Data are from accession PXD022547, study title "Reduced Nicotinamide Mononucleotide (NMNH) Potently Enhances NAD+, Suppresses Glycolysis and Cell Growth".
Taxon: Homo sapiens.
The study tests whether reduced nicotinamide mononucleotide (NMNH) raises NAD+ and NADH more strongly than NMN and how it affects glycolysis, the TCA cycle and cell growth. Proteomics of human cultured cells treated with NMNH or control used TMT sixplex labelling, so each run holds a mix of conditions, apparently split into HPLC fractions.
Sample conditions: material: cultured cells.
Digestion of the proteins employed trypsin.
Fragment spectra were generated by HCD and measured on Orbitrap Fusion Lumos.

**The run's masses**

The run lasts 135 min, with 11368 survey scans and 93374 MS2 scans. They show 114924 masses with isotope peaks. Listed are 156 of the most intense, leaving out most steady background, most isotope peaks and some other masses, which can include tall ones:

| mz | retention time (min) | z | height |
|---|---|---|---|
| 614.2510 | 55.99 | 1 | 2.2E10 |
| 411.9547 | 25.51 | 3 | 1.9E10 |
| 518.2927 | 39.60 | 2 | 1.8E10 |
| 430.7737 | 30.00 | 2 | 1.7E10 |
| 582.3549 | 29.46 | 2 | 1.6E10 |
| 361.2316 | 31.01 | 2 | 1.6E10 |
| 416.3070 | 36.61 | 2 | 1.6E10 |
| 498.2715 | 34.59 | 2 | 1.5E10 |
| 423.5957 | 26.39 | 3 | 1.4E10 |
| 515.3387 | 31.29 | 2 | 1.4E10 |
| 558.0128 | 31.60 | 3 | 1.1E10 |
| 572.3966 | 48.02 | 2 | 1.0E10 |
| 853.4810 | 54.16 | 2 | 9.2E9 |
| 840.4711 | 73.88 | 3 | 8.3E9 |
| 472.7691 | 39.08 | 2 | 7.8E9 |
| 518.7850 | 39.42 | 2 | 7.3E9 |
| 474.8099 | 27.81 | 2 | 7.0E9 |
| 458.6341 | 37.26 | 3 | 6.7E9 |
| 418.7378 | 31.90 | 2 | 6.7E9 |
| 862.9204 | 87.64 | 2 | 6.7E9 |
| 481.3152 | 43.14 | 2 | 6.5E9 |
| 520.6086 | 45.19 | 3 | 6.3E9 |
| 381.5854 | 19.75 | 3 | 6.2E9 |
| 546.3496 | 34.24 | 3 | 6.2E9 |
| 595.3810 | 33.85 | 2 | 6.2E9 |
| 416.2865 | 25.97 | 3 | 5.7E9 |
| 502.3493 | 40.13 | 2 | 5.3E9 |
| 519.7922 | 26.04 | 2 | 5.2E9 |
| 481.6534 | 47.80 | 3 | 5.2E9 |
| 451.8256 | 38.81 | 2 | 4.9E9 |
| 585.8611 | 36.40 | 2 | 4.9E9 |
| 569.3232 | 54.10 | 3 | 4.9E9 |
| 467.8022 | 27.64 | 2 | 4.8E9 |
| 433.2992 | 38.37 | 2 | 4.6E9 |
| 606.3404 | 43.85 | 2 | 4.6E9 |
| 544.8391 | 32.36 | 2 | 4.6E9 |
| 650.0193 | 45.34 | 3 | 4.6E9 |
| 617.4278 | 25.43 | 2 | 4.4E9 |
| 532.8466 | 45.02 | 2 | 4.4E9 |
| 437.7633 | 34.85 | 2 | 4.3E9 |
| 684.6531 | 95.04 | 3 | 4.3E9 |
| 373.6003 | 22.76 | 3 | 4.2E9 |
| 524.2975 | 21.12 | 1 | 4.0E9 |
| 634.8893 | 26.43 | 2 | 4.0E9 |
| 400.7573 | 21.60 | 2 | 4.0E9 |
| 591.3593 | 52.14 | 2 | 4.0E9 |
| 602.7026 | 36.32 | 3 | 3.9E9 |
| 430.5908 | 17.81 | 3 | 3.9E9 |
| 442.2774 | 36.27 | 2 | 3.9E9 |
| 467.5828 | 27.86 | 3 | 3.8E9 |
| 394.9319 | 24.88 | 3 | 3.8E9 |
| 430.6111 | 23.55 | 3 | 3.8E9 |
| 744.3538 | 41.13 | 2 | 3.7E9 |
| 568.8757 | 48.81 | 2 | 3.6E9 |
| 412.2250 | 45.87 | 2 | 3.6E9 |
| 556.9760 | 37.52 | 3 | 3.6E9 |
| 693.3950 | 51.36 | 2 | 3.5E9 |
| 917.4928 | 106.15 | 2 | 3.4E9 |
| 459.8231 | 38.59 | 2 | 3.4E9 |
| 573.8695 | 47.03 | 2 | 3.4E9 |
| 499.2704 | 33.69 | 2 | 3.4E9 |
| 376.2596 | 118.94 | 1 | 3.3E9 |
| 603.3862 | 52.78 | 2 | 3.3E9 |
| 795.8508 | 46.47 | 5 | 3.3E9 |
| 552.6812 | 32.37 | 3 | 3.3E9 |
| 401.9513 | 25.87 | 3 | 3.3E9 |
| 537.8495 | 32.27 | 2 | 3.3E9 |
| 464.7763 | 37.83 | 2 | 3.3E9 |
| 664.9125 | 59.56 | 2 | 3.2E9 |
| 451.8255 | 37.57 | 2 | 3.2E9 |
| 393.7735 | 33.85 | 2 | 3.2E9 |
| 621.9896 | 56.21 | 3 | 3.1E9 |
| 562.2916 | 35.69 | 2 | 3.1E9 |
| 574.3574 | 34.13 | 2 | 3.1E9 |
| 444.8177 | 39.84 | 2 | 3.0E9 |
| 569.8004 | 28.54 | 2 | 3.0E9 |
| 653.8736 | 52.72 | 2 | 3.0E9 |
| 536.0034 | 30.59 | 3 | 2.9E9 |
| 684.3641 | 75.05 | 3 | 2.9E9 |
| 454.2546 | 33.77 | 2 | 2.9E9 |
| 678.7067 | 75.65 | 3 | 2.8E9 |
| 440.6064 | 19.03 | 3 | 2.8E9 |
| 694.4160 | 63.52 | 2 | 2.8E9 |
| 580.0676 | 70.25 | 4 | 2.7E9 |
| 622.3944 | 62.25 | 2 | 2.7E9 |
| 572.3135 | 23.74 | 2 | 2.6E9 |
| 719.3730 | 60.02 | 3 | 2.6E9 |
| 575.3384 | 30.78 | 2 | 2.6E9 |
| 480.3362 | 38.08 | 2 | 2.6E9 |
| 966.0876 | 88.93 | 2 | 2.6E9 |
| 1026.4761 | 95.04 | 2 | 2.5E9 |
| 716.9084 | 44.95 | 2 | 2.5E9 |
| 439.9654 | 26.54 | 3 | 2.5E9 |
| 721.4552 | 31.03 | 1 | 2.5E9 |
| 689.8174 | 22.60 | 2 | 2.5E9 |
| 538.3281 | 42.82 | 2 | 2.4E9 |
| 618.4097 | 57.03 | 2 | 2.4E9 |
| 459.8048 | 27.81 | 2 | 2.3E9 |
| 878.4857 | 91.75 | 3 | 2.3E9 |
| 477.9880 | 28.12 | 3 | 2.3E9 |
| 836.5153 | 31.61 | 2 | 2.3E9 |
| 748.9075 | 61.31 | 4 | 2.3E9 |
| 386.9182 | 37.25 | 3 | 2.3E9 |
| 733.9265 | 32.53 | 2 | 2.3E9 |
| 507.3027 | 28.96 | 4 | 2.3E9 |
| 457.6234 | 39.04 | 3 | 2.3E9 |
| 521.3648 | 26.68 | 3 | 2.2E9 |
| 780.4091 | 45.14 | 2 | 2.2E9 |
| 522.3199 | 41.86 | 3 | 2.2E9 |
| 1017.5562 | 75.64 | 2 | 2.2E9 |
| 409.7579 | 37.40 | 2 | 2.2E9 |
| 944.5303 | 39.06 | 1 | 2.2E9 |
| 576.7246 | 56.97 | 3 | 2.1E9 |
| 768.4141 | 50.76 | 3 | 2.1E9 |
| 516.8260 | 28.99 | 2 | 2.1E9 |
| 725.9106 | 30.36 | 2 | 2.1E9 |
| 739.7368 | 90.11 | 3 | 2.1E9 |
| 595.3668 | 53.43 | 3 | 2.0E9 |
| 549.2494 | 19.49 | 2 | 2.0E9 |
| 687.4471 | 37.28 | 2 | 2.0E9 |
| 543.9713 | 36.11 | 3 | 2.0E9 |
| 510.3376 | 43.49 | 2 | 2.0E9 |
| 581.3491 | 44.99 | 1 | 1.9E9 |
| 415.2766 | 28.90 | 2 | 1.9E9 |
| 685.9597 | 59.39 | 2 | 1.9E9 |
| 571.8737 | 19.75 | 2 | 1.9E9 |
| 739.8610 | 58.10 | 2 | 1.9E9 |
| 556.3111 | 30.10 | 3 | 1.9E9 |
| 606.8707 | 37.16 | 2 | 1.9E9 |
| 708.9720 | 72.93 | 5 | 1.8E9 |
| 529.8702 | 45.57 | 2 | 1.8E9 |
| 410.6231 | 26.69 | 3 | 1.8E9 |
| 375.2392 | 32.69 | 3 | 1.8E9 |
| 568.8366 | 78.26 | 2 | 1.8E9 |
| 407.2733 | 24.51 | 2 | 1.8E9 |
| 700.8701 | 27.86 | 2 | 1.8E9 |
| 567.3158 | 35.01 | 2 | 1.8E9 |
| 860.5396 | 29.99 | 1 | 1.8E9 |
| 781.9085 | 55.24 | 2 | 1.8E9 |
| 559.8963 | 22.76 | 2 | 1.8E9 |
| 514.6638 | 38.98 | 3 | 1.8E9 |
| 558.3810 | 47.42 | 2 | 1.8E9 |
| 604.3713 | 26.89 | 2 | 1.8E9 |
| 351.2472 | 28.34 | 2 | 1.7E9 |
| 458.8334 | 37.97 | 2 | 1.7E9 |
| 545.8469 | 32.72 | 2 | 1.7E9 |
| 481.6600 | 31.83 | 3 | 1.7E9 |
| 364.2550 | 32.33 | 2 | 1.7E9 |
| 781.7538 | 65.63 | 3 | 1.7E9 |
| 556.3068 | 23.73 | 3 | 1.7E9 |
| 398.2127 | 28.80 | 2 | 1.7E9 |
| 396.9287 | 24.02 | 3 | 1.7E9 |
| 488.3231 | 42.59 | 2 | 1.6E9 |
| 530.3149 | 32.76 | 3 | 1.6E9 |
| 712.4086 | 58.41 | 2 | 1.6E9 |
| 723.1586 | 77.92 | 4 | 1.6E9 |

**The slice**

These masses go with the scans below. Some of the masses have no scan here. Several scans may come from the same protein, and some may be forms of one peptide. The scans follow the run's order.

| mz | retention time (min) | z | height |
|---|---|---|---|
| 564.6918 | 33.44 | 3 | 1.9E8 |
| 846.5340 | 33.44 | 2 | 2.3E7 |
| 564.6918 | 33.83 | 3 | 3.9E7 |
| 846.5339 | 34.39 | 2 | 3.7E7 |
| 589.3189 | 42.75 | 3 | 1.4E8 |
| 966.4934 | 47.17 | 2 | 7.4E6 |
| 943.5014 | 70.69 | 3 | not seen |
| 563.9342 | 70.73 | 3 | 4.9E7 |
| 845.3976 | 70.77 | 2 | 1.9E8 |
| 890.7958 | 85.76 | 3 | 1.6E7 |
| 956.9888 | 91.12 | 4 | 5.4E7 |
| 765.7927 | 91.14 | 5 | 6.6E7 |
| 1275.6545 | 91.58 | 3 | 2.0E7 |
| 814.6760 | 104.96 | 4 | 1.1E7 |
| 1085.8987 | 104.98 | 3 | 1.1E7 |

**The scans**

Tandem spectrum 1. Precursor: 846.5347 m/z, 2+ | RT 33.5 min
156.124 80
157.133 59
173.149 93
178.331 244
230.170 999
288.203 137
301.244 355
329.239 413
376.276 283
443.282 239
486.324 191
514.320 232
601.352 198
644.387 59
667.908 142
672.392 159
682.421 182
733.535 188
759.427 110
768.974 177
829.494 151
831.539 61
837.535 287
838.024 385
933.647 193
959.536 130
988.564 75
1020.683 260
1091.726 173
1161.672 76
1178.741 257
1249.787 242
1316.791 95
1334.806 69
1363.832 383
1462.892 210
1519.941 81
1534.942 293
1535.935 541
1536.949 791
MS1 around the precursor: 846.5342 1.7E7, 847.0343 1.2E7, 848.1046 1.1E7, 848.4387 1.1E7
Ion assignments: 230.170: whole tag; 301.244: a1; 329.239: b1; 376.276: y1; 443.282: b2; 486.324: a3; 514.320: b3; 601.352: b4; 672.392: b5; 682.421: y9++; 733.535: y2; 759.427: b6; 837.535: precursor-H2O++; 838.024: precursor-NH3++; 933.647: y4; 959.536: b8; 1020.683: y5; 1091.726: y6; 1249.787: y8; 1316.791: b9; 1363.832: y9
Putative peptide: (tmt)-VNASASSLK(tmt)K(tmt)
How sure: almost certain, 99%

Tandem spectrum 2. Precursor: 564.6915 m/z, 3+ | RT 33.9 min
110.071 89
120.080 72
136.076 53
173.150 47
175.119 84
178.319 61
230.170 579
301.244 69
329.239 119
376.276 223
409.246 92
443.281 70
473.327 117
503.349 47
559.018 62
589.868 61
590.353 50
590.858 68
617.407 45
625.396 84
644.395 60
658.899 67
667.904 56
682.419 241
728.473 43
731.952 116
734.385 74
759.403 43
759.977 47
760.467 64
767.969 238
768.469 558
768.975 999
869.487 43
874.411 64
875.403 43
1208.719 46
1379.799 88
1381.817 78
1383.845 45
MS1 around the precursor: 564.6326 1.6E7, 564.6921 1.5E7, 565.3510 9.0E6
Same neutral mass as scan 1, at another charge and at about the same time. Shared peaks include that scan's b1, b2, y1 and y9++.
Ion assignments: 230.170: whole tag; 301.244: a1; 329.239: b1; 376.276: y1; 443.281: b2; 559.018: precursor-NH3+++; 625.396: y8++; 658.899: b9++; 682.419: y9++
Putative peptide: (tmt)-VNASASSLK(tmt)K(tmt)
How sure: highly likely, 90%

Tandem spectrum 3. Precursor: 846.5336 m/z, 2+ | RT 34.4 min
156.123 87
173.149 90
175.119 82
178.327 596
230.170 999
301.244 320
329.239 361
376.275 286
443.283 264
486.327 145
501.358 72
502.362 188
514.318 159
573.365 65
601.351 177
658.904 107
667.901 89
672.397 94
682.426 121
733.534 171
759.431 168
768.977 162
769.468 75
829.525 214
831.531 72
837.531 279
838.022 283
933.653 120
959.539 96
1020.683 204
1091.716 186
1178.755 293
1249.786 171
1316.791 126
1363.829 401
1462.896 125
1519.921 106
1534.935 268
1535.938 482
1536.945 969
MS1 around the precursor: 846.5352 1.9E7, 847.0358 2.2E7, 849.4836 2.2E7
The same neutral mass as scan 2, in a different charge state and at about the same time. Recurring here: that scan's b1, b2, b9++, y1 and y9++.
Ion assignments: 230.170: whole tag; 301.244: a1; 329.239: b1; 376.275: y1; 443.283: b2; 486.327: a3; 514.318: b3; 601.351: b4; 658.904: b9++; 672.397: b5; 682.426: y9++; 733.534: y2; 759.431: b6; 837.531: precursor-H2O++; 838.022: precursor-NH3++; 933.653: y4; 959.539: b8; 1020.683: y5; 1091.716: y6; 1178.755: y7; 1249.786: y8; 1316.791: b9; 1363.829: y9
Putative peptide: (tmt)-VNASASSLK(tmt)K(tmt)
How sure: almost certain, 99%

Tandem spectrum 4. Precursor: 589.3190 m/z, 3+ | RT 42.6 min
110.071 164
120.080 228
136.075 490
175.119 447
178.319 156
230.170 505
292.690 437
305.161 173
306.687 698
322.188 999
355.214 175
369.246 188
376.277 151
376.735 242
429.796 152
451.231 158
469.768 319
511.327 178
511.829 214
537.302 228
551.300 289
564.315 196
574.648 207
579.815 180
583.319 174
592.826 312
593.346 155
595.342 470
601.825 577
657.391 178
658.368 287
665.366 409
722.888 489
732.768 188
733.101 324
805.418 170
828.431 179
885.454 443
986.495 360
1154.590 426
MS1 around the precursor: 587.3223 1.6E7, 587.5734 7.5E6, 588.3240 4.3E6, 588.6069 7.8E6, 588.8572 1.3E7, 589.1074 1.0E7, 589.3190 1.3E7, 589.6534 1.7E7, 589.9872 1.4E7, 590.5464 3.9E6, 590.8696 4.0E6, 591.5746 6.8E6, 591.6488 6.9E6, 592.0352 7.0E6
Ion assignments: 120.080: immonium F; 136.075: immonium Y; 175.119: y1; 230.170: whole tag; 305.161: y2-NH3; 306.687: b3++; 322.188: y2; 355.214: b4++; 451.231: y3; 469.768: b7++; 551.300: b8++; 564.315: y4; 583.319: precursor-H2O+++; 592.826: b9-H2O++; 595.342: b3-NH3; 601.825: b9++; 658.368: b10++; 665.366: y5; 722.888: b11++; 828.431: y6; 885.454: y7; 986.495: y8; 1154.590: y10
Putative peptide: (tmt)-RPEPATGYTLEFR
How sure: almost certain, 99%

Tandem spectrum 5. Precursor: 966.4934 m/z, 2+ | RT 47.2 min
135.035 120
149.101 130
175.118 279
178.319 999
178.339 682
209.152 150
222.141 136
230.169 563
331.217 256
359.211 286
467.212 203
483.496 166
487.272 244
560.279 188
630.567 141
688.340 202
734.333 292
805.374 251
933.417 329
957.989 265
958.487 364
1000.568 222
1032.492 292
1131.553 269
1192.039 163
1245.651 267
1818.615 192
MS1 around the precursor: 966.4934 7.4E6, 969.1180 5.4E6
Ion assignments: 175.118: y1; 230.169: whole tag; 331.217: a1; 359.211: b1; 487.272: b2; 560.279: y5; 688.340: y6; 734.333: b4; 805.374: b5; 933.417: b6; 957.989: precursor-NH3++; 958.487: precursor-NH3++ 13C; 1032.492: b7; 1131.553: b8
Putative peptide: (tmt)-EQSC(cam)AQVVLQAANER
How sure: almost certain, 99%

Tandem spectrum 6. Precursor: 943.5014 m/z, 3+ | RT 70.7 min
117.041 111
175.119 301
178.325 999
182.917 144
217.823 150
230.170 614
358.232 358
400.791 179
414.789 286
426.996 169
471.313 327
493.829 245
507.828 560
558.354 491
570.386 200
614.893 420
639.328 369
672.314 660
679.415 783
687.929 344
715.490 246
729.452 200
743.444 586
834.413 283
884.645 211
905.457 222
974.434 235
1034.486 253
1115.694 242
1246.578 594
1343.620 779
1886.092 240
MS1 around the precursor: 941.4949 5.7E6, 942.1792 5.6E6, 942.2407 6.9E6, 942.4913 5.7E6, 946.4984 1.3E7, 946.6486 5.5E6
Ion assignments: none
Putative peptide: no reliable match

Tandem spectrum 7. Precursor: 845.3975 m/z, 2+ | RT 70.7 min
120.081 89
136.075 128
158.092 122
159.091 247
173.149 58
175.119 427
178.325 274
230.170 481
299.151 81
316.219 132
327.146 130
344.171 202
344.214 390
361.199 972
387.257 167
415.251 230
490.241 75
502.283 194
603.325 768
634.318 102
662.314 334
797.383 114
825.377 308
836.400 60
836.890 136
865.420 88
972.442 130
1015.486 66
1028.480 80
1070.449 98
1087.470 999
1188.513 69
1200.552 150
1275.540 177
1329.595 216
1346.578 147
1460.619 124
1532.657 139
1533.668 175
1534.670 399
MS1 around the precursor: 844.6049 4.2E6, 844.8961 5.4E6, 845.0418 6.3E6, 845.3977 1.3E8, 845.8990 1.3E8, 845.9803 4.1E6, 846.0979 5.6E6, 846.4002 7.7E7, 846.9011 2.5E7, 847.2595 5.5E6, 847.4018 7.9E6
Ion assignments: 120.081: immonium F; 136.075: immonium Y; 158.092: y1-NH3; 159.091: immonium W; 175.119: y1; 230.170: whole tag; 316.219: a1; 344.171: y2-NH3; 344.214: b1; 361.199: y2; 387.257: a2; 415.251: b2; 490.241: y3; 502.283: b3; 603.325: y4; 634.318: a4; 662.314: b4; 797.383: a5; 825.377: b5; 836.400: precursor-H2O++; 836.890: precursor-NH3++; 865.420: y6; 972.442: b6; 1028.480: y7; 1070.449: b7-NH3; 1087.470: b7; 1188.513: y8; 1200.552: b8; 1275.540: y9; 1329.595: b9; 1346.578: y10
Putative peptide: (tmt)-NASC(cam)YFDIEWR
How sure: almost certain, 99%

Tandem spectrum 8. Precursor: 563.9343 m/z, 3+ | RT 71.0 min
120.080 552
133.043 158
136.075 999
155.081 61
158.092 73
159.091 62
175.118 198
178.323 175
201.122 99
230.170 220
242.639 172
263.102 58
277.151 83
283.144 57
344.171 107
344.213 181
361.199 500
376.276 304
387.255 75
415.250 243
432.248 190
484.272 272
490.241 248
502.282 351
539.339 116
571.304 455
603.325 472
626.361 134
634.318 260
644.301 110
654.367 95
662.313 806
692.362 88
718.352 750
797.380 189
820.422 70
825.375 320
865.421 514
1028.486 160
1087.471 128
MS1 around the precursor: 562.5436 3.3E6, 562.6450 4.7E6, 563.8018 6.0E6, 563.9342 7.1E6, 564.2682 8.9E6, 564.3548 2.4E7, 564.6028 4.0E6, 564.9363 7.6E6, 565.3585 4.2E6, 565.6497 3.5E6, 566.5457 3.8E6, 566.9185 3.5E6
The same neutral mass as scan 7, in a different charge state and at about the same time. Shared peaks include scan 7's b5, b7, y1, y2, y3, y4, y6 and y7.
Ion assignments: 120.080: immonium F; 133.043: immonium C(cam); 136.075: immonium Y; 158.092: y1-NH3; 159.091: immonium W; 175.118: y1; 230.170: whole tag; 263.102: internal FD; 344.171: y2-NH3; 344.213: b1; 361.199: y2; 387.255: a2; 415.250: b2; 484.272: b3-H2O; 490.241: y3; 502.282: b3; 603.325: y4; 634.318: a4; 644.301: b4-H2O; 662.313: b4; 718.352: y5; 797.380: a5; 825.375: b5; 865.421: y6; 1028.486: y7; 1087.471: b7
Putative peptide: (tmt)-NASC(cam)YFDIEWR
How sure: almost certain, 99%

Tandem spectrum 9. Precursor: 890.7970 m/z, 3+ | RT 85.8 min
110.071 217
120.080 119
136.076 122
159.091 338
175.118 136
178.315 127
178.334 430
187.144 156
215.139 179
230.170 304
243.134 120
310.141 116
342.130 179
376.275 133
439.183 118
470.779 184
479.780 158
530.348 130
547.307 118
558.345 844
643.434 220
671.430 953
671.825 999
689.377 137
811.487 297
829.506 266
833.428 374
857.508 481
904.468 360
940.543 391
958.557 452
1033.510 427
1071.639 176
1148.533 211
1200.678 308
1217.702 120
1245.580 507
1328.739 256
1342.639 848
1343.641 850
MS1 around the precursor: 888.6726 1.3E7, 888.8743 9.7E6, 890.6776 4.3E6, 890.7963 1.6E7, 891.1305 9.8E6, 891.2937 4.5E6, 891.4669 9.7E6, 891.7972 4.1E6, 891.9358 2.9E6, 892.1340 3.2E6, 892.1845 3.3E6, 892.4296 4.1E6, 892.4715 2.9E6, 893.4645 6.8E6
Ion assignments: 159.091: immonium W; 175.118: y1; 187.144: internal TL-CO; 215.139: internal TL; 230.170: whole tag; 243.134: internal LE; 310.141: internal PPD; 342.130: internal PDE; 439.183: internal PPDE; 470.779: b5-H2O++; 479.780: b5++; 530.348: a2; 547.307: y4; 558.345: b2; 643.434: a3; 671.430: b3; 671.825: y13++; 689.377: y6; 833.428: y8; 857.508: b4; 904.468: y9; 940.543: b5-H2O; 958.557: b5; 1033.510: y10; 1071.639: b6; 1148.533: y11; 1200.678: b7; 1245.580: y12; 1328.739: b8; 1342.639: y13; 1343.641: y13 13C
Putative peptide: (tmt)-K(lac)QIWTLEQPPDEAGSAAVC(cam)LR
How sure: more likely than not, 75%

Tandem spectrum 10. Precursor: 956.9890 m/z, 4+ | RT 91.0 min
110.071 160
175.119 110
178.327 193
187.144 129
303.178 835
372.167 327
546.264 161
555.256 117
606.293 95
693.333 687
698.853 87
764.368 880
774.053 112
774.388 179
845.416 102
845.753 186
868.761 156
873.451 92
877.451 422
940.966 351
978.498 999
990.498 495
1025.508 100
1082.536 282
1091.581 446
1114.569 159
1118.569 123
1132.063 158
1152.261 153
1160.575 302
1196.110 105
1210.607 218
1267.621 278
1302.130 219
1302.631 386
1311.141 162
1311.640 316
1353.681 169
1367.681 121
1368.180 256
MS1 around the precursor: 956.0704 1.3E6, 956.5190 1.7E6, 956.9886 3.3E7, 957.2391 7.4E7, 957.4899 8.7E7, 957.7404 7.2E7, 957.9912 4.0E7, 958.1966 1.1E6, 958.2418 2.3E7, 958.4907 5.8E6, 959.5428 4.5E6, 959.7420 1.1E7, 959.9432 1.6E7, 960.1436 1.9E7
Ion assignments: 110.071: immonium H; 175.119: y1; 303.178: y2; 372.167: b3; 546.264: y4; 555.256: internal PWGVD; 606.293: b11++; 693.333: y5; 764.368: y6; 774.053: b21+++; 774.388: b21+++ 13C; 845.416: b23+++; 845.753: b23+++ 13C; 877.451: y7; 940.966: b17++; 978.498: y8; 990.498: b18++; 1082.536: b10; 1091.581: y9; 1132.063: b20++; 1160.575: b21++; 1267.621: b23++; 1302.130: b24-H2O++; 1302.631: b24-NH3++; 1311.141: b24++; 1311.640: b24++ 13C; 1367.681: b25++; 1368.180: b25++ 13C
Putative peptide: YAHLSARPADEIAVDRDVPWGVDSLITLAFQDQR
How sure: almost certain, 99%

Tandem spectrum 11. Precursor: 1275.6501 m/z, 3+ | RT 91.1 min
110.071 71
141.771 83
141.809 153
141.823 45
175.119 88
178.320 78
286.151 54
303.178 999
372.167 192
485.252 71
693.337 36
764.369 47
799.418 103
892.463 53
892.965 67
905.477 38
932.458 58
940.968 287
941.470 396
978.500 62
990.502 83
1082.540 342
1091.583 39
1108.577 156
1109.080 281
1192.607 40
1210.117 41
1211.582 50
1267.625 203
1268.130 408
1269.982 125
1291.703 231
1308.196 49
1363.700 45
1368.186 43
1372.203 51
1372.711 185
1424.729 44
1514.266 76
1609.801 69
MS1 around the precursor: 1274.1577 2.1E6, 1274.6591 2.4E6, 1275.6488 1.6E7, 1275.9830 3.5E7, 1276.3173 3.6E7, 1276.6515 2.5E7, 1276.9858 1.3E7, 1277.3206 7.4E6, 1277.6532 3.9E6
The same neutral mass as scan 10, in a different charge state and at about the same time. Shared peaks include that scan's b18++, b23++, y1, y2, y5, y6, y8 and y9.
Ion assignments: 110.071: immonium H; 175.119: y1; 286.151: y2-NH3; 303.178: y2; 372.167: b3; 485.252: b4; 693.337: y5; 764.369: y6; 799.418: b7; 932.458: b17-NH3++; 940.968: b17++; 941.470: b17++ 13C; 978.500: y8; 990.502: b18++; 1082.540: b10; 1091.583: y9; 1108.577: y19++; 1109.080: y19++ 13C; 1210.117: b22++; 1211.582: b11; 1267.625: b23++; 1268.130: b23++ 13C; 1269.982: precursor-NH3+++; 1291.703: y11; 1363.700: y24-NH3++; 1372.203: y24++; 1609.801: b15
Putative peptide: YAHLSARPADEIAVDRDVPWGVDSLITLAFQDQR
How sure: highly likely, 90%

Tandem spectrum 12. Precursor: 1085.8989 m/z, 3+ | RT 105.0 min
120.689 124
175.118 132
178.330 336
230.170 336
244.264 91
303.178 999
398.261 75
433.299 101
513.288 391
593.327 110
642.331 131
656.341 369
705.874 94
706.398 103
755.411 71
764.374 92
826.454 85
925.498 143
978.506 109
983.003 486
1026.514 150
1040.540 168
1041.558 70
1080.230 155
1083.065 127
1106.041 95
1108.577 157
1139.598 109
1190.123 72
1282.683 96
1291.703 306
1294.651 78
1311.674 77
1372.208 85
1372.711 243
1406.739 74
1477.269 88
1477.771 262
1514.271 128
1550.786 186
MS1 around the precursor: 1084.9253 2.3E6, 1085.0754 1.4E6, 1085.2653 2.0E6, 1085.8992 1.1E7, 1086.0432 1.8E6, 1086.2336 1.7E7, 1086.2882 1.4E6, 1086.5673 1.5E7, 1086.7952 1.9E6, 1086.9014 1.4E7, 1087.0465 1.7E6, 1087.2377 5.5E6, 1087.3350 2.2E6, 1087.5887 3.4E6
Against scan 10, the neutral mass is about 569.25 Da lighter. Shared peaks include that scan's y1, y2, y6 and y8. Shifted by that mass, divided by the ion's charge: that scan's b10 to 513.288 (b3 here), b17++ to 656.341 (b10++ here), b18++ to 705.874 (b11++ here), b23++ to 983.003 (b16++ here), b24++ to 1026.514 (b17++ here).
Ion assignments: 175.118: y1; 230.170: whole tag; 303.178: y2; 398.261: b2; 513.288: b3; 642.331: b4; 656.341: b10++; 705.874: b11++; 755.411: b5; 764.374: y6; 826.454: b6; 925.498: b15++; 978.506: y8; 983.003: b16++; 1026.514: b17++; 1040.540: b8; 1080.230: precursor-NH3+++; 1083.065: b18++; 1108.577: y19++; 1139.598: b19++; 1190.123: b20++; 1291.703: y11; 1294.651: b10-NH3; 1311.674: b10; 1372.208: y24++; 1372.711: y24++ 13C; 1406.739: y12; 1477.269: b25++; 1477.771: b25++ 13C
Putative peptide: (tmt)-PADEIAVDRDVPWGVDSLITLAFQDQR
How sure: almost certain, 99%

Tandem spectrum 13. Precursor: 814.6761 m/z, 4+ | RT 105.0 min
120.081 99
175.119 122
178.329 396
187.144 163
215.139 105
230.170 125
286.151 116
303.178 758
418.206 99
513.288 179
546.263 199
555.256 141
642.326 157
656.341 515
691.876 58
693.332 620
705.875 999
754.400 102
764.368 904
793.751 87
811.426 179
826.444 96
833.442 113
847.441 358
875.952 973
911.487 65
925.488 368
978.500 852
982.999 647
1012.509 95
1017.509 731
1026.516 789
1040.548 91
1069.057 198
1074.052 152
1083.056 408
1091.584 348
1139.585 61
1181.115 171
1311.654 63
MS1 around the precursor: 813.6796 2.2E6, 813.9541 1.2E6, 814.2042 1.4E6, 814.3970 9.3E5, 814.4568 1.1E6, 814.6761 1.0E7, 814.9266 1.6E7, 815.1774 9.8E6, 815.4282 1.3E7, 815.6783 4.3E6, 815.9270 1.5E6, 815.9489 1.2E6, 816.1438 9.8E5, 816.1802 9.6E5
Same neutral mass as scan 12, in a different charge state and at about the same time. Shared peaks include that scan's b15++, b16++, b17++, b18++, y1, y2, y6 and y8.
Ion assignments: 120.081: immonium F; 175.119: y1; 187.144: internal IT-CO; 215.139: internal IT; 230.170: whole tag; 286.151: y2-NH3; 303.178: y2; 418.206: y3; 513.288: b3; 546.263: y4; 555.256: internal PWGVD; 642.326: b4; 656.341: b10++; 693.332: y5; 705.875: b11++; 754.400: b12++; 764.368: y6; 826.444: b6; 847.441: b13++; 875.952: b14++; 925.488: b15++; 978.500: y8; 982.999: b16++; 1017.509: b17-H2O++; 1026.516: b17++; 1040.548: b8; 1074.052: b18-H2O++; 1083.056: b18++; 1091.584: y9; 1181.115: b20-H2O++
Putative peptide: (tmt)-PADEIAVDRDVPWGVDSLITLAFQDQR
How sure: almost certain, 99%

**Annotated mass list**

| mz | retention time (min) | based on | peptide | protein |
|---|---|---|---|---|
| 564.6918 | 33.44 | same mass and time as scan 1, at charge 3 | (tmt)-VNASASSLK(tmt)K(tmt) | FSCN1 |
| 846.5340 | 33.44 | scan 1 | (tmt)-VNASASSLK(tmt)K(tmt) | FSCN1 |
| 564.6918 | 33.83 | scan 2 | (tmt)-VNASASSLK(tmt)K(tmt) | FSCN1 |
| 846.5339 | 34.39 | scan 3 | (tmt)-VNASASSLK(tmt)K(tmt) | FSCN1 |
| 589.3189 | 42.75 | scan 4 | (tmt)-RPEPATGYTLEFR | FSCN1 |
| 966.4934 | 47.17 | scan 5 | (tmt)-EQSC(cam)AQVVLQAANER | FSCN1 |
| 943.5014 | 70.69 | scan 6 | unlabelled | - |
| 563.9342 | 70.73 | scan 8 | (tmt)-NASC(cam)YFDIEWR | FSCN1 |
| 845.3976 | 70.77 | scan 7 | (tmt)-NASC(cam)YFDIEWR | FSCN1 |
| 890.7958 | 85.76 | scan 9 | (tmt)-K(lac)QIWTLEQPPDEAGSAAVC(cam)LR (uncertain) | FSCN1, if the peptide is right |
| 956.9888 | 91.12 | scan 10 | YAHLSARPADEIAVDRDVPWGVDSLITLAFQDQR | FSCN1 |
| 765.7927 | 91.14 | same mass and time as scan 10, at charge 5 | YAHLSARPADEIAVDRDVPWGVDSLITLAFQDQR | FSCN1 |
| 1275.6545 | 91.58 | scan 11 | YAHLSARPADEIAVDRDVPWGVDSLITLAFQDQR | FSCN1 |
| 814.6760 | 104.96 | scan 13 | (tmt)-PADEIAVDRDVPWGVDSLITLAFQDQR | FSCN1 |
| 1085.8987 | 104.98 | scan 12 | (tmt)-PADEIAVDRDVPWGVDSLITLAFQDQR | FSCN1 |

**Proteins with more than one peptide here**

- Scans 1, 2, 3, 4, 5, 7, 8, 10, 11, 12 and 13: 6 peptides of Fascin (FSCN1, Q16658). These scans cover residues 33-42, 152-185, 205-217, 257-271 and 331-341 of its 493 residues. Scan 9 may belong here too.